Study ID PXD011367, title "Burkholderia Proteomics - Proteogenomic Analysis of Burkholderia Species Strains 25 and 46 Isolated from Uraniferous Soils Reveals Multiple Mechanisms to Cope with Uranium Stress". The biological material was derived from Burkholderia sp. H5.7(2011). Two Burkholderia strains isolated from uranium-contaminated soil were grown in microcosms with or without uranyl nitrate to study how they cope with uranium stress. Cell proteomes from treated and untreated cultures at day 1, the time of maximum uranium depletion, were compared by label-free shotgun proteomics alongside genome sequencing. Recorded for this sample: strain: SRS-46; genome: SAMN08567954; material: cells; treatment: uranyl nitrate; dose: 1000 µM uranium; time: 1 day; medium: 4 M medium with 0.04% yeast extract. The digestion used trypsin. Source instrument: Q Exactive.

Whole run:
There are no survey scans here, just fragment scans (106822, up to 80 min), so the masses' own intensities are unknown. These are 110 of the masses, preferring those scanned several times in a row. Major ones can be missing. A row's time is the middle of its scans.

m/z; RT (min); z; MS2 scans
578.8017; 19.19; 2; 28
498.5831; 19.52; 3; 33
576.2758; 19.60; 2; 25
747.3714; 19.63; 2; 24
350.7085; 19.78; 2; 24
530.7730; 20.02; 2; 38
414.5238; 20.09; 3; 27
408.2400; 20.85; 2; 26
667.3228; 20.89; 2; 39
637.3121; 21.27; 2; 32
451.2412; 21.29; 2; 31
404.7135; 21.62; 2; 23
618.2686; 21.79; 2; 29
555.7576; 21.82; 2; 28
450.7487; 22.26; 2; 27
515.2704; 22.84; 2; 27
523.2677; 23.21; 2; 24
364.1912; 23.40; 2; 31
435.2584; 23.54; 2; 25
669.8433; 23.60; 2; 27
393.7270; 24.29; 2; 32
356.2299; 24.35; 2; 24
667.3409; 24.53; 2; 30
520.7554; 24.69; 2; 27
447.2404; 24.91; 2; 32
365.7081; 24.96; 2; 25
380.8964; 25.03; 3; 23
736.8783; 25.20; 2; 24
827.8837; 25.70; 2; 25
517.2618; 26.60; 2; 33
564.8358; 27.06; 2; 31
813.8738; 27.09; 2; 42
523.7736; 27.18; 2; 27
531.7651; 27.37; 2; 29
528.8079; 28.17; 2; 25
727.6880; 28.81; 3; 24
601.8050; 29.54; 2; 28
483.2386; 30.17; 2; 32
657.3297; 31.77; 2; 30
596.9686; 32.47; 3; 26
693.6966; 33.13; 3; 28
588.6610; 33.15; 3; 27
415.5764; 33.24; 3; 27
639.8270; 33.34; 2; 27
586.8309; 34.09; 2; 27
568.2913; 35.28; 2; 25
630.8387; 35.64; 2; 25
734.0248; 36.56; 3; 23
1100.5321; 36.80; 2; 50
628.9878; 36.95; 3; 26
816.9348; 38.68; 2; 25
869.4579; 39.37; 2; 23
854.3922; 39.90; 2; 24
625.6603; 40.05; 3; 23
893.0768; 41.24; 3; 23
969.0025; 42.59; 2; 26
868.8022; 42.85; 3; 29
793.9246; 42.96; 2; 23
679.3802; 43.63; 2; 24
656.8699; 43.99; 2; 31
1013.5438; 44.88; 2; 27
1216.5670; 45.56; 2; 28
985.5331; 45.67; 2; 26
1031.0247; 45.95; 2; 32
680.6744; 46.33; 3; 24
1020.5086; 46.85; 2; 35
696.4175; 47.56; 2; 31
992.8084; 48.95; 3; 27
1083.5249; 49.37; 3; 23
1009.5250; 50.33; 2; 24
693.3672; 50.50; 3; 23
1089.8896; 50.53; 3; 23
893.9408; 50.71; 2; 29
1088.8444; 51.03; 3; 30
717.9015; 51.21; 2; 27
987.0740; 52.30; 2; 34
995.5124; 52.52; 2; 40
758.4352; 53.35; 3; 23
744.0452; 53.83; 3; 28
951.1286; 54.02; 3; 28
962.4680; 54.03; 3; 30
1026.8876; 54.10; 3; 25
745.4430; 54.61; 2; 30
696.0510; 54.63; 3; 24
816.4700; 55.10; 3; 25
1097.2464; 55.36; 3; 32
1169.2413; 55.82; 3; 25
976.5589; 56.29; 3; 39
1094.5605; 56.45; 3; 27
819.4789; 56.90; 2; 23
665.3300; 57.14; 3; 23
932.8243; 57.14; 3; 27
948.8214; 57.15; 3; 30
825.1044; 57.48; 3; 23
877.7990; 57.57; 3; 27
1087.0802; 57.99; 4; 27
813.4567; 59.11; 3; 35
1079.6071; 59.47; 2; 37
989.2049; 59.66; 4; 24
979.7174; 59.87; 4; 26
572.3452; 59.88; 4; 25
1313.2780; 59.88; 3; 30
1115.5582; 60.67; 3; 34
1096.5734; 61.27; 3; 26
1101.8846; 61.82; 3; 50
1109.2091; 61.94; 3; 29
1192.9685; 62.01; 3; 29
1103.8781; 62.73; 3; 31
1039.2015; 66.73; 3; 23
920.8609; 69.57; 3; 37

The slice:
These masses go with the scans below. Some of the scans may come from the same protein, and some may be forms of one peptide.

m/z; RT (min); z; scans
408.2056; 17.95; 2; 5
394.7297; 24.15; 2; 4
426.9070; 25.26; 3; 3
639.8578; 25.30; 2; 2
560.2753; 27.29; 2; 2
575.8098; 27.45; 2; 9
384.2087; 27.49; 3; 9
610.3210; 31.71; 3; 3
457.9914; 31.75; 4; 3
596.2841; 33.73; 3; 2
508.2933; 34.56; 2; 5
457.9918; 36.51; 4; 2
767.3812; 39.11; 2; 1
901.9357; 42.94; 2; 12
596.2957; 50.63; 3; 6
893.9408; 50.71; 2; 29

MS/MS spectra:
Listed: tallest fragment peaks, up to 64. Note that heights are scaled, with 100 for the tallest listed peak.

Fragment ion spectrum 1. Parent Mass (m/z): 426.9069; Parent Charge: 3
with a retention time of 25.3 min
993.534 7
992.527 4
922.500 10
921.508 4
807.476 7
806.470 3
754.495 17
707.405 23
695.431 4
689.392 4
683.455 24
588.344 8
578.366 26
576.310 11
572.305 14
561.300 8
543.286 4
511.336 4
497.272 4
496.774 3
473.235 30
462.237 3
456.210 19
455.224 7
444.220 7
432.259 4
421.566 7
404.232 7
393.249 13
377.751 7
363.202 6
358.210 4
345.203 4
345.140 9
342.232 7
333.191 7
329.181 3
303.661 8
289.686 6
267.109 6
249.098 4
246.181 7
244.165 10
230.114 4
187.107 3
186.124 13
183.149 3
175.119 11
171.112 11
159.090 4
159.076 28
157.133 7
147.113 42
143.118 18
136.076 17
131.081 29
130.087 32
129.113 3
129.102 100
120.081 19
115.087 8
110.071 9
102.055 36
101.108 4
Call: KSAADVEGKFVK (high)
Identified fragments:
993.534 7 = ?
992.527 4 = y9
922.500 10 = ?
921.508 4 = y8
807.476 7 = ?
806.470 3 = y7
754.495 17 = ?
707.405 23 = y6
695.431 4 = ?
689.392 4 = y6-18
683.455 24 = ?
588.344 8 = ?
578.366 26 = y5
576.310 11 = ?
572.305 14 = b6
561.300 8 = ?
543.286 4 = ?
511.336 4 = ?
497.272 4 = y9(2+) iso1
496.774 3 = y9(2+)
473.235 30 = b5
462.237 3 = int. EGKF
456.210 19 = b5-17
455.224 7 = b5-18
444.220 7 = ?
432.259 4 = int. GKFV
421.566 7 = ?
404.232 7 = ?
393.249 13 = y3
377.751 7 = ?
363.202 6 = ?
358.210 4 = b4
345.203 4 = y6-18(2+)
345.140 9 = int. SAAD
342.232 7 = ?
333.191 7 = int. GKF
329.181 3 = ?
303.661 8 = ?
289.686 6 = y5(2+)
267.109 6 = ?
249.098 4 = ?
246.181 7 = y2
244.165 10 = ?
230.114 4 = int. SAA
187.107 3 = ?
186.124 13 = ?
183.149 3 = ?
175.119 11 = ?
171.112 11 = ?
159.090 4 = ?
159.076 28 = ?
157.133 7 = ?
147.113 42 = y1
143.118 18 = ?
136.076 17 = ?
131.081 29 = ?
130.087 32 = y1-17
129.113 3 = ?
129.102 100 = y1-18
120.081 19 = imm(F)
115.087 8 = ?
110.071 9 = ?
102.055 36 = imm(E)
101.108 4 = a1

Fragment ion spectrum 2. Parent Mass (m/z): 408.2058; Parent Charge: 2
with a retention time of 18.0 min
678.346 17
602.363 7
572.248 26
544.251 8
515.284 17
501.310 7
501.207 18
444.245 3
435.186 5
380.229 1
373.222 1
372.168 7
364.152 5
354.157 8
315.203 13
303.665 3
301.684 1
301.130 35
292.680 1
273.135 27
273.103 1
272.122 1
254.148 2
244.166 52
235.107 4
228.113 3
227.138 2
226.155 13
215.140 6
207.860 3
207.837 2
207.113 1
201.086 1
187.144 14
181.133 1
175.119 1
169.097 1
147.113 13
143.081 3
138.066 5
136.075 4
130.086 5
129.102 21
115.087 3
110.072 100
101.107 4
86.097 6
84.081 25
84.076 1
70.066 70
Call: HYAEAPK (high)
Identified fragments:
678.346 17 = y6
602.363 7 = ?
572.248 26 = b5
544.251 8 = a5
515.284 17 = y5
501.310 7 = ?
501.207 18 = b4
444.245 3 = y4
435.186 5 = int. YAEA
380.229 1 = ?
373.222 1 = ?
372.168 7 = b3
364.152 5 = int. YAE
354.157 8 = b3-18
315.203 13 = y3
303.665 3 = ?
301.684 1 = ?
301.130 35 = b2
292.680 1 = ?
273.135 27 = a2
273.103 1 = ?
272.122 1 = ?
254.148 2 = ?
244.166 52 = y2
235.107 4 = int. YA
228.113 3 = ?
227.138 2 = y2-17
226.155 13 = y2-18
215.140 6 = ?
207.860 3 = ?
207.837 2 = ?
207.113 1 = int. YA-28
201.086 1 = int. AE
187.144 14 = ?
181.133 1 = ?
175.119 1 = ?
169.097 1 = int. AP
147.113 13 = y1
143.081 3 = ?
138.066 5 = ?
136.075 4 = imm(Y)
130.086 5 = y1-17
129.102 21 = y1-18
115.087 3 = ?
110.072 100 = imm(H)
101.107 4 = imm(K)
86.097 6 = ?
84.081 25 = imm(K-17)
84.076 1 = ?
70.066 70 = imm(P)

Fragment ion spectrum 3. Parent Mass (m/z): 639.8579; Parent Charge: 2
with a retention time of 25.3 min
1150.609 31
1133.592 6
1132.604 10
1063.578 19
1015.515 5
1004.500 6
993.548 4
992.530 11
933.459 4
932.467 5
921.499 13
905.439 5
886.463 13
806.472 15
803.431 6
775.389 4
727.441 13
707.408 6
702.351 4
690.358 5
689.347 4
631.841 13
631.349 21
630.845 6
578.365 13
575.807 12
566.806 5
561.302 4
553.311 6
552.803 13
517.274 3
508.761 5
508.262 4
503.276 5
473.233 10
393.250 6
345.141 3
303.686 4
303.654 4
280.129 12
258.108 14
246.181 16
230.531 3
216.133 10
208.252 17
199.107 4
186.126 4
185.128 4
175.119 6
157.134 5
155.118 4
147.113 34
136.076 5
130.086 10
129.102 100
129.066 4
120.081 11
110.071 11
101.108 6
Same neutral mass as scan 1, at another charge and at about the same time. The peaks in common include that scan's y1, y2, y3, y5, y6, y7, y8 and y9.
Call: KSAADVEGKFVK (high)
Identified fragments:
1150.609 31 = y11
1133.592 6 = y11-17
1132.604 10 = b11
1063.578 19 = y10
1015.515 5 = b10-18
1004.500 6 = ?
993.548 4 = ?
992.530 11 = y9
933.459 4 = ?
932.467 5 = ?
921.499 13 = y8
905.439 5 = ?
886.463 13 = b9
806.472 15 = y7
803.431 6 = ?
775.389 4 = ?
727.441 13 = ?
707.408 6 = y6
702.351 4 = ?
690.358 5 = ?
689.347 4 = ?
631.841 13 = ?
631.349 21 = precursor-17(2+)
630.845 6 = precursor-18(2+)
578.365 13 = y5
575.807 12 = y11(2+)
566.806 5 = b11(2+)
561.302 4 = ?
553.311 6 = ?
552.803 13 = ?
517.274 3 = b10(2+)
508.761 5 = b10-17(2+)
508.262 4 = b10-18(2+)
503.276 5 = ?
473.233 10 = b5
393.250 6 = y3
345.141 3 = int. SAAD
303.686 4 = ?
303.654 4 = ?
280.129 12 = ?
258.108 14 = int. AAD
246.181 16 = y2
230.531 3 = ?
216.133 10 = b2
208.252 17 = ?
199.107 4 = b2-17
186.126 4 = ?
185.128 4 = ?
175.119 6 = ?
157.134 5 = ?
155.118 4 = ?
147.113 34 = y1
136.076 5 = ?
130.086 10 = y1-17
129.102 100 = y1-18
129.066 4 = ?
120.081 11 = imm(F)
110.071 11 = ?
101.108 6 = a1

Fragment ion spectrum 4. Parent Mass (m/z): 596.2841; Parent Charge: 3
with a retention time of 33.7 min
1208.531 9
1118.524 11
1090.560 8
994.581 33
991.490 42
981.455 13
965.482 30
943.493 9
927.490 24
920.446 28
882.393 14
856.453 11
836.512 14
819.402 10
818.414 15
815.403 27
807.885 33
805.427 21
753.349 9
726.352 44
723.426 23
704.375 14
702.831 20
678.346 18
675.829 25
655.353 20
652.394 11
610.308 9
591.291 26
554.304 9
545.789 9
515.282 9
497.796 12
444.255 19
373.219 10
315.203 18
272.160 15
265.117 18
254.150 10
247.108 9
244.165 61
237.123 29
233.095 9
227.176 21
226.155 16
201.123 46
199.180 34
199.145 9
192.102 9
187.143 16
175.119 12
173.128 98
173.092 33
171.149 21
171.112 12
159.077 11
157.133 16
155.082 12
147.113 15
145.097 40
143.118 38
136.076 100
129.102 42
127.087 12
Relative to scan 2, this peptide measures about 971.43 Da heavier. The peaks in common include scan 2's y1, y2, y3, y5 and y6.
Call: ATYTMEFKHYAEAPK (fairly high)
Identified fragments:
1208.531 9 = ?
1118.524 11 = ?
1090.560 8 = y9
994.581 33 = ?
991.490 42 = ?
981.455 13 = ?
965.482 30 = ?
943.493 9 = y8
927.490 24 = ?
920.446 28 = ?
882.393 14 = ?
856.453 11 = ?
836.512 14 = ?
819.402 10 = ?
818.414 15 = ?
815.403 27 = y7
807.885 33 = y13(2+)
805.427 21 = ?
753.349 9 = ?
726.352 44 = y12(2+)
723.426 23 = ?
704.375 14 = ?
702.831 20 = ?
678.346 18 = y6
675.829 25 = y11(2+)
655.353 20 = ?
652.394 11 = ?
610.308 9 = y10(2+)
591.291 26 = ?
554.304 9 = ?
545.789 9 = y9(2+)
515.282 9 = y5
497.796 12 = ?
444.255 19 = ?
373.219 10 = ?
315.203 18 = y3
272.160 15 = ?
265.117 18 = ?
254.150 10 = ?
247.108 9 = ?
244.165 61 = y2
237.123 29 = ?
233.095 9 = ?
227.176 21 = ?
226.155 16 = y2-18
201.123 46 = ?
199.180 34 = ?
199.145 9 = ?
192.102 9 = ?
187.143 16 = ?
175.119 12 = ?
173.128 98 = ?
173.092 33 = b2
171.149 21 = ?
171.112 12 = ?
159.077 11 = ?
157.133 16 = ?
155.082 12 = b2-18
147.113 15 = y1
145.097 40 = a2
143.118 38 = ?
136.076 100 = imm(Y)
129.102 42 = y1-18
127.087 12 = ?
Looks chimeric with: SLADTLM[+15.9949]APTR/2 at m/z 596.31, with 175.12 is y1; 201.12 is b2; 272.16 is b3; 373.22 is y3; 444.26 is y4; 591.29 is y5; 704.38 is y6; 805.43 is y7; 920.45 is y8; 991.49 is y9

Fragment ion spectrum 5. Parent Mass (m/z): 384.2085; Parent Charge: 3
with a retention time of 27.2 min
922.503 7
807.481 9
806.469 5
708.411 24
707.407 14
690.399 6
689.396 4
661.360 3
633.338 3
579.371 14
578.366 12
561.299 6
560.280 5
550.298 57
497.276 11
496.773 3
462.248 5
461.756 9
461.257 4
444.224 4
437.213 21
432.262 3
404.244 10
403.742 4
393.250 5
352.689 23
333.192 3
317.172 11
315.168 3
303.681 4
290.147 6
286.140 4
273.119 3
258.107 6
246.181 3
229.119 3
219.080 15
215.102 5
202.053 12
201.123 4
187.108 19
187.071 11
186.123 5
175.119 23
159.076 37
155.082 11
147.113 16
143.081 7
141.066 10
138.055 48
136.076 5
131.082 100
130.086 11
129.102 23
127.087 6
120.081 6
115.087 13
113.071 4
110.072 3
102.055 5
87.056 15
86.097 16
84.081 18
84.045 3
Against scan 1, the neutral mass is about 128.10 Da lighter. The peaks in common include that scan's y1, y2, y3, y5, y6, y7 and y9(2+).
Call: SAADVEGKFVK (high)
Identified fragments:
922.503 7 = ?
807.481 9 = ?
806.469 5 = y7
708.411 24 = ?
707.407 14 = y6
690.399 6 = ?
689.396 4 = y6-18
661.360 3 = ?
633.338 3 = ?
579.371 14 = ?
578.366 12 = y5
561.299 6 = ?
560.280 5 = ?
550.298 57 = ?
497.276 11 = ?
496.773 3 = y9(2+)
462.248 5 = ?
461.756 9 = ?
461.257 4 = y8(2+)
444.224 4 = ?
437.213 21 = ?
432.262 3 = int. GKFV
404.244 10 = ?
403.742 4 = y7(2+)
393.250 5 = y3
352.689 23 = ?
333.192 3 = int. GKF
317.172 11 = ?
315.168 3 = int. EGK
303.681 4 = ?
290.147 6 = ?
286.140 4 = int. ADV
273.119 3 = ?
258.107 6 = int. AAD
246.181 3 = y2
229.119 3 = ?
219.080 15 = ?
215.102 5 = ?
202.053 12 = ?
201.123 4 = ?
187.108 19 = ?
187.071 11 = ?
186.123 5 = ?
175.119 23 = ?
159.076 37 = b2
155.082 11 = ?
147.113 16 = y1
143.081 7 = ?
141.066 10 = b2-18
138.055 48 = ?
136.076 5 = ?
131.082 100 = a2
130.086 11 = y1-17
129.102 23 = y1-18
127.087 6 = ?
120.081 6 = imm(F)
115.087 13 = ?
113.071 4 = ?
110.072 3 = ?
102.055 5 = imm(E)
87.056 15 = ?
86.097 16 = ?
84.081 18 = imm(K-17)
84.045 3 = imm(E-18)

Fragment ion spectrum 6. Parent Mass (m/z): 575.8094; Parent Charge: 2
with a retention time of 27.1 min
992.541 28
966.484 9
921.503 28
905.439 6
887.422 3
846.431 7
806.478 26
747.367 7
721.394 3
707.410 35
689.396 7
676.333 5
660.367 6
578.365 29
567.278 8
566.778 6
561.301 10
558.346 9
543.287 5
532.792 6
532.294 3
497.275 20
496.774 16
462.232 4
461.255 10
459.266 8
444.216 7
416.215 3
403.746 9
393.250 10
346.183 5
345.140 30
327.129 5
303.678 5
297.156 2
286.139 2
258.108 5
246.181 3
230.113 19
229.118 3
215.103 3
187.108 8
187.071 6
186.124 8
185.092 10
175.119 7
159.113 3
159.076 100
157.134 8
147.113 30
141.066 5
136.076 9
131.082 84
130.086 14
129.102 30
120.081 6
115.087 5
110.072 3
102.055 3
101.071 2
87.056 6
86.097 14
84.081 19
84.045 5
Same neutral mass as scan 5, at another charge and at about the same time. Shared peaks include that scan's y2, y3, y5, y6, y7, y7(2+), y8(2+) and y9(2+).
Call: SAADVEGKFVK (high)
Identified fragments:
992.541 28 = y9
966.484 9 = ?
921.503 28 = y8
905.439 6 = b9
887.422 3 = b9-18
846.431 7 = ?
806.478 26 = y7
747.367 7 = ?
721.394 3 = ?
707.410 35 = y6
689.396 7 = y6-18
676.333 5 = ?
660.367 6 = ?
578.365 29 = y5
567.278 8 = ?
566.778 6 = ?
561.301 10 = ?
558.346 9 = ?
543.287 5 = ?
532.792 6 = ?
532.294 3 = y10(2+)
497.275 20 = y9(2+) iso1
496.774 16 = y9(2+)
462.232 4 = int. EGKF
461.255 10 = y8(2+)
459.266 8 = ?
444.216 7 = ?
416.215 3 = ?
403.746 9 = y7(2+)
393.250 10 = y3
346.183 5 = ?
345.140 30 = b4
327.129 5 = b4-18
303.678 5 = ?
297.156 2 = ?
286.139 2 = int. ADV
258.108 5 = int. AAD
246.181 3 = y2
230.113 19 = b3
229.118 3 = int. VE
215.103 3 = int. DV
187.108 8 = int. DV-28
187.071 6 = int. AD
186.124 8 = int. GK
185.092 10 = ?
175.119 7 = ?
159.113 3 = ?
159.076 100 = b2
157.134 8 = ?
147.113 30 = y1
141.066 5 = b2-18
136.076 9 = ?
131.082 84 = a2
130.086 14 = y1-17
129.102 30 = y1-18
120.081 6 = imm(F)
115.087 5 = ?
110.072 3 = ?
102.055 3 = imm(E)
101.071 2 = ?
87.056 6 = ?
86.097 14 = ?
84.081 19 = imm(K-17)
84.045 5 = imm(E-18)

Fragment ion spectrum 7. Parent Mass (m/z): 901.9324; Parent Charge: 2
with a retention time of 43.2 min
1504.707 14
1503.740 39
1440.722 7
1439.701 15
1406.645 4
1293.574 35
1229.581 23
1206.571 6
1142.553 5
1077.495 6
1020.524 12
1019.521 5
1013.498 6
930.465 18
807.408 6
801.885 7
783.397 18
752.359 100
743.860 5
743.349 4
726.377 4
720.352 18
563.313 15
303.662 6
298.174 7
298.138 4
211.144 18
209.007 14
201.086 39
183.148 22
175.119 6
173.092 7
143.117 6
Call: AEVPLSEM[+15.9949]FGYSTSLR (high)
Identified fragments:
1504.707 14 = ?
1503.740 39 = ?
1440.722 7 = ?
1439.701 15 = ?
1406.645 4 = y12
1293.574 35 = y11
1229.581 23 = y11-64
1206.571 6 = ?
1142.553 5 = ?
1077.495 6 = b10
1020.524 12 = ?
1019.521 5 = ?
1013.498 6 = y9-64
930.465 18 = y8
807.408 6 = ?
801.885 7 = y14(2+)
783.397 18 = y7
752.359 100 = y13(2+)
743.860 5 = ?
743.349 4 = y13-18(2+)
726.377 4 = ?
720.352 18 = ?
563.313 15 = y5
303.662 6 = ?
298.174 7 = int. PLS
298.138 4 = ?
211.144 18 = int. PL
209.007 14 = ?
201.086 39 = b2
183.148 22 = int. PL-28
175.119 6 = y1
173.092 7 = a2
143.117 6 = ?

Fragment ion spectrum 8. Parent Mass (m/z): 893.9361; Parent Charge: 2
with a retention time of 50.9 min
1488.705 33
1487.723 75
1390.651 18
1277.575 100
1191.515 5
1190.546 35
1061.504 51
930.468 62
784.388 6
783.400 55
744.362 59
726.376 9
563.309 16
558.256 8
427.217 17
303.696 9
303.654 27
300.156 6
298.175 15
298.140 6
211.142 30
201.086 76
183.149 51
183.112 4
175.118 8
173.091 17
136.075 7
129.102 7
Relative to scan 7, this peptide measures about 15.99 Da lighter. The peaks in common include scan 7's b2, y1, y5, y7 and y8. Moved by the same mass, divided by the ion's charge: that scan's b10 to 1061.50, y11 to 1277.58, y12 to 1390.65, y13(2+) to 744.36.
Call: AEVPLSEMFGYSTSLR (high)
Identified fragments:
1488.705 33 = ?
1487.723 75 = y13
1390.651 18 = y12
1277.575 100 = y11
1191.515 5 = ?
1190.546 35 = y10
1061.504 51 = b10
930.468 62 = y8
784.388 6 = ?
783.400 55 = y7
744.362 59 = y13(2+)
726.376 9 = b7
563.309 16 = y5
558.256 8 = int. PLSEM
427.217 17 = int. PLSE
303.696 9 = ?
303.654 27 = ?
300.156 6 = b3
298.175 15 = int. PLS
298.140 6 = ?
211.142 30 = int. PL
201.086 76 = b2
183.149 51 = int. PL-28
183.112 4 = ?
175.118 8 = y1
173.091 17 = a2
136.075 7 = imm(Y)
129.102 7 = ?

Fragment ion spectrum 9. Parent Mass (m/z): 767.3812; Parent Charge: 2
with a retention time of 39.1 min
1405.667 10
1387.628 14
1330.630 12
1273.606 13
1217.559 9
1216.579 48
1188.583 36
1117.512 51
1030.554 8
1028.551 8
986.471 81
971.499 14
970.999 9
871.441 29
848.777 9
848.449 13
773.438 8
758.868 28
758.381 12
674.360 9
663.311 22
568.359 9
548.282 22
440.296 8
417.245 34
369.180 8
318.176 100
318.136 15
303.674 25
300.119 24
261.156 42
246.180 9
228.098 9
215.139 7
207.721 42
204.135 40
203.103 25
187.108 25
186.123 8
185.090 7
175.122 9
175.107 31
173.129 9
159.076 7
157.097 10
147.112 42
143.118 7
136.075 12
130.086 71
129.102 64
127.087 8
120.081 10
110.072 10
Call: RGIIQGMDDMVGGGK (high)
Identified fragments:
1405.667 10 = ?
1387.628 14 = b14
1330.630 12 = b13
1273.606 13 = b12
1217.559 9 = ?
1216.579 48 = b11
1188.583 36 = a11
1117.512 51 = b10
1030.554 8 = ?
1028.551 8 = ?
986.471 81 = b9
971.499 14 = ?
970.999 9 = ?
871.441 29 = b8
848.777 9 = ?
848.449 13 = ?
773.438 8 = ?
758.868 28 = precursor-17(2+)
758.381 12 = precursor-18(2+)
674.360 9 = ?
663.311 22 = y7
568.359 9 = b5
548.282 22 = y6
440.296 8 = b4
417.245 34 = y5
369.180 8 = ?
318.176 100 = y4
318.136 15 = ?
303.674 25 = ?
300.119 24 = ?
261.156 42 = y3
246.180 9 = ?
228.098 9 = ?
215.139 7 = ?
207.721 42 = ?
204.135 40 = y2
203.103 25 = ?
187.108 25 = y2-17
186.123 8 = y2-18
185.090 7 = ?
175.122 9 = ?
175.107 31 = ?
173.129 9 = ?
159.076 7 = ?
157.097 10 = int. VG
147.112 42 = y1
143.118 7 = ?
136.075 12 = ?
130.086 71 = y1-17
129.102 64 = y1-18
127.087 8 = ?
120.081 10 = ?
110.072 10 = ?

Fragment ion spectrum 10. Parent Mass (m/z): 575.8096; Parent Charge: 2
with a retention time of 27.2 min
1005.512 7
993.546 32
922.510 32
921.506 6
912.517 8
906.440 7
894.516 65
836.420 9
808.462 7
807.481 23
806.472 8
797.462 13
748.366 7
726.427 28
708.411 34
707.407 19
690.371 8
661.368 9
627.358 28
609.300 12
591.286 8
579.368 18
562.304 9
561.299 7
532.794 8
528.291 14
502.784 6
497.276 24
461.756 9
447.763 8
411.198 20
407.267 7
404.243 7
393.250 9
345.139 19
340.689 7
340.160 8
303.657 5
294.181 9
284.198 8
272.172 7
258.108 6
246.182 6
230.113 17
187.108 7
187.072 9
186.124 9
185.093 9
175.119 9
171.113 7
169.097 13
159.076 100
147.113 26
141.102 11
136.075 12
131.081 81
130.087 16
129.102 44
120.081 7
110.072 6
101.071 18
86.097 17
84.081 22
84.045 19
Same precursor as scan 6 and at about the same time. Shared peaks include scan 6's b3, b4, y1, y2, y3, y6, y7 and y8.
Call: SAADVEGKFVK (high)
Identified fragments:
1005.512 7 = ?
993.546 32 = ?
922.510 32 = ?
921.506 6 = y8
912.517 8 = ?
906.440 7 = ?
894.516 65 = ?
836.420 9 = ?
808.462 7 = ?
807.481 23 = ?
806.472 8 = y7
797.462 13 = ?
748.366 7 = ?
726.427 28 = ?
708.411 34 = ?
707.407 19 = y6
690.371 8 = y6-17
661.368 9 = ?
627.358 28 = ?
609.300 12 = ?
591.286 8 = ?
579.368 18 = ?
562.304 9 = ?
561.299 7 = ?
532.794 8 = ?
528.291 14 = ?
502.784 6 = ?
497.276 24 = ?
461.756 9 = ?
447.763 8 = ?
411.198 20 = ?
407.267 7 = ?
404.243 7 = ?
393.250 9 = y3
345.139 19 = b4
340.689 7 = ?
340.160 8 = ?
303.657 5 = ?
294.181 9 = ?
284.198 8 = ?
272.172 7 = ?
258.108 6 = int. AAD
246.182 6 = y2
230.113 17 = b3
187.108 7 = ?
187.072 9 = ?
186.124 9 = ?
185.093 9 = ?
175.119 9 = ?
171.113 7 = ?
169.097 13 = ?
159.076 100 = b2
147.113 26 = y1
141.102 11 = ?
136.075 12 = ?
131.081 81 = a2
130.087 16 = y1-17
129.102 44 = y1-18
120.081 7 = imm(F)
110.072 6 = ?
101.071 18 = ?
86.097 17 = ?
84.081 22 = imm(K-17)
84.045 19 = imm(E-18)

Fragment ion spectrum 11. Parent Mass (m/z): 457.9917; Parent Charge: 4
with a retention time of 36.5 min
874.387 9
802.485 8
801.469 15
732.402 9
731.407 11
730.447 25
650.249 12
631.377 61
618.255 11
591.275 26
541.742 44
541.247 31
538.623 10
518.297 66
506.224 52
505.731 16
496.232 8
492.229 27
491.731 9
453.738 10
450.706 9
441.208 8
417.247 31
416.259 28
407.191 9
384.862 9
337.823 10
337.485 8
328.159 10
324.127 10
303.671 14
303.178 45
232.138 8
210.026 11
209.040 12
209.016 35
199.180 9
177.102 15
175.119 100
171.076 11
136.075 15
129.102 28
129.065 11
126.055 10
Call: QSGGRGQYGHAVITLER (fairly high)
Identified fragments:
874.387 9 = b9-17
802.485 8 = ?
801.469 15 = ?
732.402 9 = ?
731.407 11 = ?
730.447 25 = y6
650.249 12 = ?
631.377 61 = y5
618.255 11 = ?
591.275 26 = b12-17(2+)
541.742 44 = b11-17(2+)
541.247 31 = b11-18(2+)
538.623 10 = y15(3+)
518.297 66 = y4
506.224 52 = b10-17(2+)
505.731 16 = b10-18(2+)
496.232 8 = ?
492.229 27 = ?
491.731 9 = ?
453.738 10 = precursor-17(4+)
450.706 9 = ?
441.208 8 = ?
417.247 31 = y3
416.259 28 = ?
407.191 9 = ?
384.862 9 = ?
337.823 10 = ?
337.485 8 = ?
328.159 10 = ?
324.127 10 = ?
303.671 14 = ?
303.178 45 = ?
232.138 8 = ?
210.026 11 = ?
209.040 12 = ?
209.016 35 = ?
199.180 9 = ?
177.102 15 = ?
175.119 100 = y1
171.076 11 = ?
136.075 15 = imm(Y)
129.102 28 = ?
129.065 11 = ?
126.055 10 = ?

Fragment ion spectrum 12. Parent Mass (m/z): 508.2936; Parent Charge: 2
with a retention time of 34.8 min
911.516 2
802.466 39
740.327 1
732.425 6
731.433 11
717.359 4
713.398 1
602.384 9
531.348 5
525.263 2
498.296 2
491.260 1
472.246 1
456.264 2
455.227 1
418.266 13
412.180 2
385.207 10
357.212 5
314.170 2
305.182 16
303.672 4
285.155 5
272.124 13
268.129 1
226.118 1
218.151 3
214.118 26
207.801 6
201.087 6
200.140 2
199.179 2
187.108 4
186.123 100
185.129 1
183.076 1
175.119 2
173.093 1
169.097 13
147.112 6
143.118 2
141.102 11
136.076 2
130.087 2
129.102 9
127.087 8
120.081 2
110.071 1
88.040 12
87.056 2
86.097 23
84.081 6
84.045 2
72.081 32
Call: NVAEAIISAK (high)
Identified fragments:
911.516 2 = ?
802.466 39 = y8
740.327 1 = ?
732.425 6 = ?
731.433 11 = y7
717.359 4 = ?
713.398 1 = ?
602.384 9 = y6
531.348 5 = y5
525.263 2 = ?
498.296 2 = ?
491.260 1 = ?
472.246 1 = ?
456.264 2 = ?
455.227 1 = ?
418.266 13 = y4
412.180 2 = ?
385.207 10 = int. AEAI
357.212 5 = y7-18(2+)
314.170 2 = int. EAI
305.182 16 = y3
303.672 4 = ?
285.155 5 = b3
272.124 13 = int. AEA
268.129 1 = b3-17
226.118 1 = ?
218.151 3 = y2
214.118 26 = b2
207.801 6 = ?
201.087 6 = int. AE
200.140 2 = y2-18
199.179 2 = ?
187.108 4 = ?
186.123 100 = a2
185.129 1 = int. AI
183.076 1 = int. AE-18
175.119 2 = ?
173.093 1 = int. AE-28
169.097 13 = ?
147.112 6 = y1
143.118 2 = ?
141.102 11 = ?
136.076 2 = ?
130.087 2 = y1-17
129.102 9 = y1-18
127.087 8 = ?
120.081 2 = ?
110.071 1 = ?
88.040 12 = ?
87.056 2 = a1
86.097 23 = imm(L/I)
84.081 6 = imm(K-17)
84.045 2 = imm(E-18)
72.081 32 = imm(V)

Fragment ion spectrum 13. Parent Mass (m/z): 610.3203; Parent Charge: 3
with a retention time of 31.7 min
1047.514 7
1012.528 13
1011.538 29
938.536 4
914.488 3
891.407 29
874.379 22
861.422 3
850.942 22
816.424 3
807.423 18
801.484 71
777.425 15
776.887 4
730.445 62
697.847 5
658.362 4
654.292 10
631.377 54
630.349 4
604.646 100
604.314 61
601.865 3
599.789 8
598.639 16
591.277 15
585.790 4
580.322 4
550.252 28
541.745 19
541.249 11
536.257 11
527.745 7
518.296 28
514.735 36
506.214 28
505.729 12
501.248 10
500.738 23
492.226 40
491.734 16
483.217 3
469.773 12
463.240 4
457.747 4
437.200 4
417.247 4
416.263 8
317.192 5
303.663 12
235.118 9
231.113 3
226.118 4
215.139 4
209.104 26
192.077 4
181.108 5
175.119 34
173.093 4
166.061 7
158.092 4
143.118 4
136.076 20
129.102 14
The same neutral mass as scan 11, in a different charge state, but 5 min earlier. Recurring here: that scan's y1, y3, y4, y5 and y6.
Call: QSGGRGQYGHAVITLER (high)
Identified fragments:
1047.514 7 = ?
1012.528 13 = ?
1011.538 29 = ?
938.536 4 = y8
914.488 3 = ?
891.407 29 = b9
874.379 22 = b9-17
861.422 3 = ?
850.942 22 = y16(2+)
816.424 3 = ?
807.423 18 = y15(2+)
801.484 71 = y7
777.425 15 = ?
776.887 4 = ?
730.445 62 = y6
697.847 5 = b14-18(2+)
658.362 4 = ?
654.292 10 = b7-17
631.377 54 = y5
630.349 4 = ?
604.646 100 = precursor-17(3+)
604.314 61 = precursor-18(3+)
601.865 3 = ?
599.789 8 = b12(2+)
598.639 16 = ?
591.277 15 = b12-17(2+)
585.790 4 = ?
580.322 4 = ?
550.252 28 = b11(2+)
541.745 19 = b11-17(2+)
541.249 11 = b11-18(2+)
536.257 11 = ?
527.745 7 = ?
518.296 28 = y4
514.735 36 = b10(2+)
506.214 28 = ?
505.729 12 = b10-18(2+)
501.248 10 = ?
500.738 23 = ?
492.226 40 = ?
491.734 16 = ?
483.217 3 = ?
469.773 12 = y8(2+)
463.240 4 = ?
457.747 4 = ?
437.200 4 = b9-18(2+)
417.247 4 = y3
416.263 8 = ?
317.192 5 = ?
303.663 12 = ?
235.118 9 = ?
231.113 3 = ?
226.118 4 = ?
215.139 4 = int. IT
209.104 26 = int. HA
192.077 4 = ?
181.108 5 = int. HA-28
175.119 34 = y1
173.093 4 = ?
166.061 7 = ?
158.092 4 = y1-17
143.118 4 = ?
136.076 20 = imm(Y)
129.102 14 = ?

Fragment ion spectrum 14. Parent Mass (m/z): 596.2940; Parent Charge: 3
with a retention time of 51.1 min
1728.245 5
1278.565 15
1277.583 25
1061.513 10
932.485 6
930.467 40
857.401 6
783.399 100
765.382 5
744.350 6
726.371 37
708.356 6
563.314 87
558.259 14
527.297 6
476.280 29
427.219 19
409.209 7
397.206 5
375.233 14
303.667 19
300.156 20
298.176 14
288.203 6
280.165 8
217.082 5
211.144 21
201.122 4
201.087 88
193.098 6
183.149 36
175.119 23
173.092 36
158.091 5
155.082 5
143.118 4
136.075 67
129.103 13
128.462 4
Same neutral mass as scan 8, at another charge and at about the same time. Shared peaks include scan 8's b2, b3, b7, y1, y5, y7, y8 and y11.
Call: AEVPLSEMFGYSTSLR (fairly high)
Identified fragments:
1728.245 5 = ?
1278.565 15 = ?
1277.583 25 = y11
1061.513 10 = ?
932.485 6 = ?
930.467 40 = y8
857.401 6 = b8
783.399 100 = y7
765.382 5 = y7-18
744.350 6 = ?
726.371 37 = b7
708.356 6 = b7-18
563.314 87 = y5
558.259 14 = int. PLSEM
527.297 6 = ?
476.280 29 = y4
427.219 19 = int. PLSE
409.209 7 = ?
397.206 5 = b4
375.233 14 = y3
303.667 19 = ?
300.156 20 = b3
298.176 14 = int. PLS
288.203 6 = y2
280.165 8 = int. PLS-18
217.082 5 = int. SE
211.144 21 = int. PL
201.122 4 = int. LS
201.087 88 = b2
193.098 6 = ?
183.149 36 = int. PL-28
175.119 23 = y1
173.092 36 = a2
158.091 5 = y1-17
155.082 5 = ?
143.118 4 = ?
136.075 67 = imm(Y)
129.103 13 = ?
128.462 4 = ?

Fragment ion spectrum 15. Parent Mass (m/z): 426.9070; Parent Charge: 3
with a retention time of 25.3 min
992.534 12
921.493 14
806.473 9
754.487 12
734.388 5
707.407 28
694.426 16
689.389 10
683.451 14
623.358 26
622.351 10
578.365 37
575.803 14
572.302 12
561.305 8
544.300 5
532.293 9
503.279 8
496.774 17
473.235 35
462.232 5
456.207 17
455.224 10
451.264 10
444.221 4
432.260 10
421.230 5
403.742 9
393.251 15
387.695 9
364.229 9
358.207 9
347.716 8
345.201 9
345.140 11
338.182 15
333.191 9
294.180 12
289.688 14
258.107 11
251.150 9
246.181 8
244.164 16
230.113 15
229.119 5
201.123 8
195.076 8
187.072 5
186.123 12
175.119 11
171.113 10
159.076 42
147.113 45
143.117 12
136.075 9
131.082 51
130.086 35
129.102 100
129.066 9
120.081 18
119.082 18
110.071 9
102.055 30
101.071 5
Same precursor as scan 1 and at about the same time. Shared peaks include scan 1's y3, y5, y5(2+), y6, y7, y8, y9 and y9(2+).
Call: KSAADVEGKFVK (high)
Identified fragments:
992.534 12 = y9
921.493 14 = y8
806.473 9 = y7
754.487 12 = ?
734.388 5 = ?
707.407 28 = y6
694.426 16 = ?
689.389 10 = y6-18
683.451 14 = ?
623.358 26 = ?
622.351 10 = ?
578.365 37 = y5
575.803 14 = y11(2+)
572.302 12 = b6
561.305 8 = ?
544.300 5 = ?
532.293 9 = y10(2+)
503.279 8 = ?
496.774 17 = y9(2+)
473.235 35 = b5
462.232 5 = int. EGKF
456.207 17 = b5-17
455.224 10 = b5-18
451.264 10 = ?
444.221 4 = ?
432.260 10 = int. GKFV
421.230 5 = precursor-17(3+)
403.742 9 = y7(2+)
393.251 15 = y3
387.695 9 = ?
364.229 9 = ?
358.207 9 = b4
347.716 8 = ?
345.201 9 = y6-18(2+)
345.140 11 = int. SAAD
338.182 15 = ?
333.191 9 = int. GKF
294.180 12 = ?
289.688 14 = y5(2+)
258.107 11 = int. AAD
251.150 9 = ?
246.181 8 = y2
244.164 16 = ?
230.113 15 = int. SAA
229.119 5 = ?
201.123 8 = ?
195.076 8 = ?
187.072 5 = ?
186.123 12 = ?
175.119 11 = ?
171.113 10 = ?
159.076 42 = ?
147.113 45 = y1
143.117 12 = ?
136.075 9 = ?
131.082 51 = ?
130.086 35 = y1-17
129.102 100 = y1-18
129.066 9 = ?
120.081 18 = imm(F)
119.082 18 = ?
110.071 9 = ?
102.055 30 = imm(E)
101.071 5 = ?

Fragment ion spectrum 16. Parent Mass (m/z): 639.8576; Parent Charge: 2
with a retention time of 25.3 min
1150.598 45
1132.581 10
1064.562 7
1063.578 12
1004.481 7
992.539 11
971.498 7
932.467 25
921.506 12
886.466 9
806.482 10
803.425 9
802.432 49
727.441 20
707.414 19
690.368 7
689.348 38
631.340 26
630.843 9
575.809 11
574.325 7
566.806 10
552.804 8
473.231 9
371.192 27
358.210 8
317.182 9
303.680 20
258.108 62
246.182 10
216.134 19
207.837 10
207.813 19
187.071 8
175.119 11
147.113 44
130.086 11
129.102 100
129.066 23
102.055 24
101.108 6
Same precursor as scan 3 and at about the same time. The peaks in common include scan 3's y2, y6, y7, y8, y9, y10, y11 and y11(2+).
Call: KSAADVEGKFVK (high)
Identified fragments:
1150.598 45 = y11
1132.581 10 = b11
1064.562 7 = ?
1063.578 12 = y10
1004.481 7 = ?
992.539 11 = y9
971.498 7 = ?
932.467 25 = ?
921.506 12 = y8
886.466 9 = b9
806.482 10 = y7
803.425 9 = ?
802.432 49 = ?
727.441 20 = ?
707.414 19 = y6
690.368 7 = ?
689.348 38 = ?
631.340 26 = precursor-17(2+)
630.843 9 = precursor-18(2+)
575.809 11 = y11(2+)
574.325 7 = ?
566.806 10 = b11(2+)
552.804 8 = ?
473.231 9 = b5
371.192 27 = ?
358.210 8 = b4
317.182 9 = ?
303.680 20 = ?
258.108 62 = int. AAD
246.182 10 = y2
216.134 19 = b2
207.837 10 = ?
207.813 19 = ?
187.071 8 = ?
175.119 11 = ?
147.113 44 = y1
130.086 11 = y1-17
129.102 100 = y1-18
129.066 23 = ?
102.055 24 = imm(E)
101.108 6 = a1

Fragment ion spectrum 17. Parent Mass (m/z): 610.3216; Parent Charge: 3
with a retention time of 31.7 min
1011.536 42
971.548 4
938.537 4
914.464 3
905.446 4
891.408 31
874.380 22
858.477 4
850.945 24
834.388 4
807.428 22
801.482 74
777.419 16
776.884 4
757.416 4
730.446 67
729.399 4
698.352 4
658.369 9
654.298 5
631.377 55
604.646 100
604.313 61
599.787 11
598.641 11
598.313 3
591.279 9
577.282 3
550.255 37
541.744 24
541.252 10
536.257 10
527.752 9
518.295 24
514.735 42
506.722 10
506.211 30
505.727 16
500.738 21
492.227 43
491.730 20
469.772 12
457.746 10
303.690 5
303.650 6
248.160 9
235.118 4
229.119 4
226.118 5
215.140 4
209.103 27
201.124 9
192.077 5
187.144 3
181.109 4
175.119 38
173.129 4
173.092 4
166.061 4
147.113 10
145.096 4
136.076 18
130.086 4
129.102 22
The same precursor as scan 13 and at about the same time. Shared peaks include that scan's y4, y5, y6, y7, y8, y8(2+), y15(2+) and y16(2+).
Call: QSGGRGQYGHAVITLER (high)
Identified fragments:
1011.536 42 = ?
971.548 4 = ?
938.537 4 = y8
914.464 3 = ?
905.446 4 = ?
891.408 31 = b9
874.380 22 = b9-17
858.477 4 = ?
850.945 24 = y16(2+)
834.388 4 = b8
807.428 22 = y15(2+)
801.482 74 = y7
777.419 16 = ?
776.884 4 = ?
757.416 4 = ?
730.446 67 = y6
729.399 4 = ?
698.352 4 = ?
658.369 9 = ?
654.298 5 = b7-17
631.377 55 = y5
604.646 100 = precursor-17(3+)
604.313 61 = precursor-18(3+)
599.787 11 = b12(2+)
598.641 11 = ?
598.313 3 = ?
591.279 9 = b12-17(2+)
577.282 3 = ?
550.255 37 = b11(2+)
541.744 24 = b11-17(2+)
541.252 10 = b11-18(2+)
536.257 10 = ?
527.752 9 = ?
518.295 24 = y4
514.735 42 = b10(2+)
506.722 10 = ?
506.211 30 = ?
505.727 16 = b10-18(2+)
500.738 21 = ?
492.227 43 = ?
491.730 20 = ?
469.772 12 = y8(2+)
457.746 10 = ?
303.690 5 = ?
303.650 6 = ?
248.160 9 = ?
235.118 4 = ?
229.119 4 = ?
226.118 5 = ?
215.140 4 = int. IT
209.103 27 = int. HA
201.124 9 = ?
192.077 5 = ?
187.144 3 = int. IT-28
181.109 4 = int. HA-28
175.119 38 = y1
173.129 4 = ?
173.092 4 = ?
166.061 4 = ?
147.113 10 = ?
145.096 4 = ?
136.076 18 = imm(Y)
130.086 4 = ?
129.102 22 = ?

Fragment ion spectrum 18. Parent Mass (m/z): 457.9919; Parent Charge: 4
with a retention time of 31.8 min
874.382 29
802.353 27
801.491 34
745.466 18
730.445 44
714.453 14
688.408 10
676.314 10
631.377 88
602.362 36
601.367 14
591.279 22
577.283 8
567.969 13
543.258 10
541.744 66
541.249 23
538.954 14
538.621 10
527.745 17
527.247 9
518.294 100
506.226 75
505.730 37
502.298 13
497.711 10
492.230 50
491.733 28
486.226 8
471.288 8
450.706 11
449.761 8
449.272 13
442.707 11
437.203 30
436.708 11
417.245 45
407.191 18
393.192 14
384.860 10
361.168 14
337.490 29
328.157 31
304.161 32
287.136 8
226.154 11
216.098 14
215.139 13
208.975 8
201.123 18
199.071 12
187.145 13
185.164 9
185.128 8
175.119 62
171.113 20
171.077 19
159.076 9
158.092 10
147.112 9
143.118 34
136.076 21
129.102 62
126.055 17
The same neutral mass as scan 13, in a different charge state and at about the same time. Recurring here: that scan's y1, y3, y4, y5 and y6.
Call: QSGGRGQYGHAVITLER (high)
Identified fragments:
874.382 29 = b9-17
802.353 27 = ?
801.491 34 = ?
745.466 18 = ?
730.445 44 = y6
714.453 14 = ?
688.408 10 = ?
676.314 10 = ?
631.377 88 = y5
602.362 36 = ?
601.367 14 = ?
591.279 22 = b12-17(2+)
577.283 8 = ?
567.969 13 = ?
543.258 10 = b6
541.744 66 = b11-17(2+)
541.249 23 = b11-18(2+)
538.954 14 = y15(3+) iso1
538.621 10 = y15(3+)
527.745 17 = ?
527.247 9 = ?
518.294 100 = y4
506.226 75 = b10-17(2+)
505.730 37 = b10-18(2+)
502.298 13 = ?
497.711 10 = ?
492.230 50 = ?
491.733 28 = ?
486.226 8 = ?
471.288 8 = ?
450.706 11 = ?
449.761 8 = ?
449.272 13 = ?
442.707 11 = ?
437.203 30 = b9-18(2+)
436.708 11 = ?
417.245 45 = y3
407.191 18 = ?
393.192 14 = ?
384.860 10 = ?
361.168 14 = ?
337.490 29 = ?
328.157 31 = ?
304.161 32 = y2
287.136 8 = y2-17
226.154 11 = ?
216.098 14 = b2
215.139 13 = int. IT
208.975 8 = ?
201.123 18 = ?
199.071 12 = b2-17
187.145 13 = int. IT-28
185.164 9 = ?
185.128 8 = ?
175.119 62 = y1
171.113 20 = int. AV
171.077 19 = ?
159.076 9 = ?
158.092 10 = y1-17
147.112 9 = ?
143.118 34 = int. AV-28
136.076 21 = imm(Y)
129.102 62 = ?
126.055 17 = ?

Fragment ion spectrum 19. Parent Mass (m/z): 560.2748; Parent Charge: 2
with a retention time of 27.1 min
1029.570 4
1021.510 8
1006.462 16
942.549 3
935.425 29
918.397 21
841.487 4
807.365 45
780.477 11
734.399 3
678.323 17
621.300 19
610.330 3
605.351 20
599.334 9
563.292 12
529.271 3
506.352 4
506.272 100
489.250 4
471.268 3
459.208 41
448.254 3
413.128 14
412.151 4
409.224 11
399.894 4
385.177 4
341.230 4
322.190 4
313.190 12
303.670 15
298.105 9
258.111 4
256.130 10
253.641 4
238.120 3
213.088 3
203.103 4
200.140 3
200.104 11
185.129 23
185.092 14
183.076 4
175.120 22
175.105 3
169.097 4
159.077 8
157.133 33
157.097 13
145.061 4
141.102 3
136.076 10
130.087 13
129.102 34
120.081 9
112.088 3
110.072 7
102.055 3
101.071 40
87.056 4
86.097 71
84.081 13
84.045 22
Call: LAQE[+57.0215]DPSFR (low); else LAQED[+57.0215]PSFR (very low)
Positional isomers that this scan does not fully resolve.
Identified fragments (best match):
1029.570 4 = ?
1021.510 8 = ?
1006.462 16 = y8
942.549 3 = ?
935.425 29 = y7
918.397 21 = y7-17
841.487 4 = ?
807.365 45 = y6
780.477 11 = ?
734.399 3 = ?
678.323 17 = ?
621.300 19 = y5
610.330 3 = ?
605.351 20 = ?
599.334 9 = ?
563.292 12 = ?
529.271 3 = ?
506.352 4 = ?
506.272 100 = y4
489.250 4 = y4-17
471.268 3 = ?
459.208 41 = y7-18(2+)
448.254 3 = ?
413.128 14 = ?
412.151 4 = ?
409.224 11 = y3
399.894 4 = ?
385.177 4 = ?
341.230 4 = ?
322.190 4 = y2
313.190 12 = b3
303.670 15 = ?
298.105 9 = ?
258.111 4 = ?
256.130 10 = ?
253.641 4 = y4(2+)
238.120 3 = ?
213.088 3 = int. DP
203.103 4 = ?
200.140 3 = ?
200.104 11 = int. AQ
185.129 23 = b2
185.092 14 = int. PS
183.076 4 = ?
175.120 22 = y1
175.105 3 = ?
169.097 4 = ?
159.077 8 = ?
157.133 33 = a2
157.097 13 = int. PS-28
145.061 4 = ?
141.102 3 = ?
136.076 10 = ?
130.087 13 = ?
129.102 34 = ?
120.081 9 = imm(F)
112.088 3 = imm(R-17)
110.072 7 = ?
102.055 3 = ?
101.071 40 = imm(Q)
87.056 4 = ?
86.097 71 = imm(L/I)
84.081 13 = ?
84.045 22 = imm(Q-17)

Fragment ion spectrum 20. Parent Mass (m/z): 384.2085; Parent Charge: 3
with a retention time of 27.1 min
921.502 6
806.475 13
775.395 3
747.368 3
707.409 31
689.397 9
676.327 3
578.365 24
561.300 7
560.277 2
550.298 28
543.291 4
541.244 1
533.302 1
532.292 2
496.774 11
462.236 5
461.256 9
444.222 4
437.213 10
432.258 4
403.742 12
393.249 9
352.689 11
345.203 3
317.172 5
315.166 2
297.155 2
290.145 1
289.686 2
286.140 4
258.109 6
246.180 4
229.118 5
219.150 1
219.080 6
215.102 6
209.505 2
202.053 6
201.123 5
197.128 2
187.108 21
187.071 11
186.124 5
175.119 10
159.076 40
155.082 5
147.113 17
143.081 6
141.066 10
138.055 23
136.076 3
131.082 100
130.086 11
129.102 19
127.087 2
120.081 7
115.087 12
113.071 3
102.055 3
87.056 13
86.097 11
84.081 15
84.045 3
The same precursor as scan 5 and at about the same time. The peaks in common include scan 5's y2, y3, y5, y6, y7, y7(2+), y8(2+) and y9(2+).
Call: SAADVEGKFVK (high)
Identified fragments:
921.502 6 = y8
806.475 13 = y7
775.395 3 = ?
747.368 3 = ?
707.409 31 = y6
689.397 9 = y6-18
676.327 3 = ?
578.365 24 = y5
561.300 7 = ?
560.277 2 = ?
550.298 28 = ?
543.291 4 = ?
541.244 1 = ?
533.302 1 = ?
532.292 2 = y10(2+)
496.774 11 = y9(2+)
462.236 5 = int. EGKF
461.256 9 = y8(2+)
444.222 4 = ?
437.213 10 = ?
432.258 4 = int. GKFV
403.742 12 = y7(2+)
393.249 9 = y3
352.689 11 = ?
345.203 3 = y6-18(2+)
317.172 5 = ?
315.166 2 = int. EGK
297.155 2 = int. EGK-18
290.145 1 = ?
289.686 2 = y5(2+)
286.140 4 = int. ADV
258.109 6 = int. AAD
246.180 4 = y2
229.118 5 = int. VE
219.150 1 = ?
219.080 6 = ?
215.102 6 = int. DV
209.505 2 = ?
202.053 6 = ?
201.123 5 = int. VE-28
197.128 2 = y3(2+)
187.108 21 = int. DV-28
187.071 11 = int. AD
186.124 5 = int. GK
175.119 10 = ?
159.076 40 = b2
155.082 5 = ?
147.113 17 = y1
143.081 6 = int. AA
141.066 10 = b2-18
138.055 23 = ?
136.076 3 = ?
131.082 100 = a2
130.086 11 = y1-17
129.102 19 = y1-18
127.087 2 = ?
120.081 7 = imm(F)
115.087 12 = int. AA-28
113.071 3 = ?
102.055 3 = imm(E)
87.056 13 = ?
86.097 11 = ?
84.081 15 = imm(K-17)
84.045 3 = imm(E-18)

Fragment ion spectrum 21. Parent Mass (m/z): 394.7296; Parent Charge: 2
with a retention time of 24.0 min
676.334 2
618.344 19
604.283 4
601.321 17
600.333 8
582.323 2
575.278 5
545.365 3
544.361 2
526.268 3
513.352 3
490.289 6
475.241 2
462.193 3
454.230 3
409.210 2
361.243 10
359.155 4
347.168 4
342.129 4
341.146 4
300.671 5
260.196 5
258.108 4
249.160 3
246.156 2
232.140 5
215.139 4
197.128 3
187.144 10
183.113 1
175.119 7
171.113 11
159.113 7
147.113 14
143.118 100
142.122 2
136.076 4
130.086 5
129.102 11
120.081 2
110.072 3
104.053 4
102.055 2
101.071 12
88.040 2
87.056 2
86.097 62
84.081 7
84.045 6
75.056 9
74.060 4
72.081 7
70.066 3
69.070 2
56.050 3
Call: GIQETLK (fairly high)
Identified fragments:
676.334 2 = ?
618.344 19 = y5
604.283 4 = ?
601.321 17 = y5-17
600.333 8 = y5-18
582.323 2 = ?
575.278 5 = ?
545.365 3 = ?
544.361 2 = ?
526.268 3 = ?
513.352 3 = ?
490.289 6 = y4
475.241 2 = ?
462.193 3 = ?
454.230 3 = ?
409.210 2 = ?
361.243 10 = y3
359.155 4 = int. QET
347.168 4 = ?
342.129 4 = ?
341.146 4 = int. QET-18
300.671 5 = y5-18(2+)
260.196 5 = y2
258.108 4 = int. QE
249.160 3 = ?
246.156 2 = ?
232.140 5 = ?
215.139 4 = int. TL
197.128 3 = int. TL-18
187.144 10 = int. TL-28
183.113 1 = ?
175.119 7 = ?
171.113 11 = b2
159.113 7 = ?
147.113 14 = y1
143.118 100 = a2
142.122 2 = ?
136.076 4 = ?
130.086 5 = y1-17
129.102 11 = y1-18
120.081 2 = ?
110.072 3 = ?
104.053 4 = ?
102.055 2 = imm(E)
101.071 12 = imm(Q)
88.040 2 = ?
87.056 2 = ?
86.097 62 = imm(L/I)
84.081 7 = imm(K-17)
84.045 6 = imm(E-18)
75.056 9 = ?
74.060 4 = imm(T)
72.081 7 = ?
70.066 3 = ?
69.070 2 = ?
56.050 3 = ?

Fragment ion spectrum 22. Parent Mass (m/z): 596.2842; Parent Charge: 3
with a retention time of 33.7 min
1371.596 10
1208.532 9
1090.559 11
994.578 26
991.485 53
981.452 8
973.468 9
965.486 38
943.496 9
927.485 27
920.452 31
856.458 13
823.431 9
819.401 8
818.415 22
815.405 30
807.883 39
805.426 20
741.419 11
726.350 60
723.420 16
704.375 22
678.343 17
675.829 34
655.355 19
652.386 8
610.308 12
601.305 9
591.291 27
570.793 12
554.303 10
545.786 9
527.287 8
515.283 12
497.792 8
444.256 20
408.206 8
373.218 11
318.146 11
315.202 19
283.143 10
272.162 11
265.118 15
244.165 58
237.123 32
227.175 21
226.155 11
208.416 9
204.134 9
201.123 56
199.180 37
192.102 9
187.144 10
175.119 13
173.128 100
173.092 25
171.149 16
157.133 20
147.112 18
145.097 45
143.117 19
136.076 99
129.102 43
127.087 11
Same precursor as scan 4 and at about the same time. Recurring here: that scan's y7, y8, y9, y9(2+), y10(2+), y11(2+), y12(2+) and y13(2+).
Call: ATYTMEFKHYAEAPK (high)
Identified fragments:
1371.596 10 = ?
1208.532 9 = ?
1090.559 11 = y9
994.578 26 = ?
991.485 53 = ?
981.452 8 = ?
973.468 9 = ?
965.486 38 = ?
943.496 9 = y8
927.485 27 = ?
920.452 31 = ?
856.458 13 = ?
823.431 9 = ?
819.401 8 = ?
818.415 22 = ?
815.405 30 = y7
807.883 39 = y13(2+)
805.426 20 = ?
741.419 11 = ?
726.350 60 = y12(2+)
723.420 16 = ?
704.375 22 = ?
678.343 17 = y6
675.829 34 = y11(2+)
655.355 19 = ?
652.386 8 = ?
610.308 12 = y10(2+)
601.305 9 = y10-18(2+)
591.291 27 = ?
570.793 12 = ?
554.303 10 = ?
545.786 9 = y9(2+)
527.287 8 = ?
515.283 12 = y5
497.792 8 = ?
444.256 20 = ?
408.206 8 = y7(2+)
373.218 11 = ?
318.146 11 = b3-18
315.202 19 = y3
283.143 10 = ?
272.162 11 = ?
265.118 15 = ?
244.165 58 = y2
237.123 32 = ?
227.175 21 = ?
226.155 11 = y2-18
208.416 9 = ?
204.134 9 = ?
201.123 56 = ?
199.180 37 = ?
192.102 9 = ?
187.144 10 = ?
175.119 13 = ?
173.128 100 = ?
173.092 25 = b2
171.149 16 = ?
157.133 20 = ?
147.112 18 = y1
145.097 45 = a2
143.117 19 = ?
136.076 99 = imm(Y)
129.102 43 = y1-18
127.087 11 = ?
Looks chimeric with: SLADTLM[+15.9949]APTR/2 at m/z 596.31, with 175.12 is y1; 201.12 is b2; 272.16 is b3; 373.22 is y3; 444.26 is y4; 591.29 is y5; 704.38 is y6; 805.43 is y7; 920.45 is y8; 991.49 is y9

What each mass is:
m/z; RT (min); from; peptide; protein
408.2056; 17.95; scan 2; HYAEAPK; fusA
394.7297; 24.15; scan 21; GIQETLK; fusA
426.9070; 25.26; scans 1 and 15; KSAADVEGKFVK; fusA
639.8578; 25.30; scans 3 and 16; KSAADVEGKFVK; fusA
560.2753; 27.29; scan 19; LAQE[+57.0215]DPSFR (only a guess); fusA, if the peptide is right
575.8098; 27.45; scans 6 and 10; SAADVEGKFVK; fusA
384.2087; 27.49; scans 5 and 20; SAADVEGKFVK; fusA
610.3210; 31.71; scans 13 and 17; QSGGRGQYGHAVITLER; fusA
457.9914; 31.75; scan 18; QSGGRGQYGHAVITLER; fusA
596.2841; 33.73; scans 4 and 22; ATYTMEFKHYAEAPK; fusA
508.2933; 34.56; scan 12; NVAEAIISAK; fusA
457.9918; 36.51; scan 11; QSGGRGQYGHAVITLER; fusA
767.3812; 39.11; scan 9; RGIIQGMDDMVGGGK; fusA
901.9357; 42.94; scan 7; AEVPLSEM[+15.9949]FGYSTSLR; fusA
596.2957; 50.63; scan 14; AEVPLSEMFGYSTSLR; fusA
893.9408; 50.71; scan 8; AEVPLSEMFGYSTSLR; fusA

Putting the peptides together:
- Scans 1, 2, 3, 4, 5, 6, 7, 8, 9, 10, 11, 12, 13, 14, 15, 16, 17, 18, 20, 21 and 22: 9 peptides of Elongation factor G (fusA, A0A0J5VT33, Burkholderia cepacia). These scans cover residues 494-522, 551-557, 634-648, 652-667 and 674-698 of its 700 residues. Scan 19 may belong here too.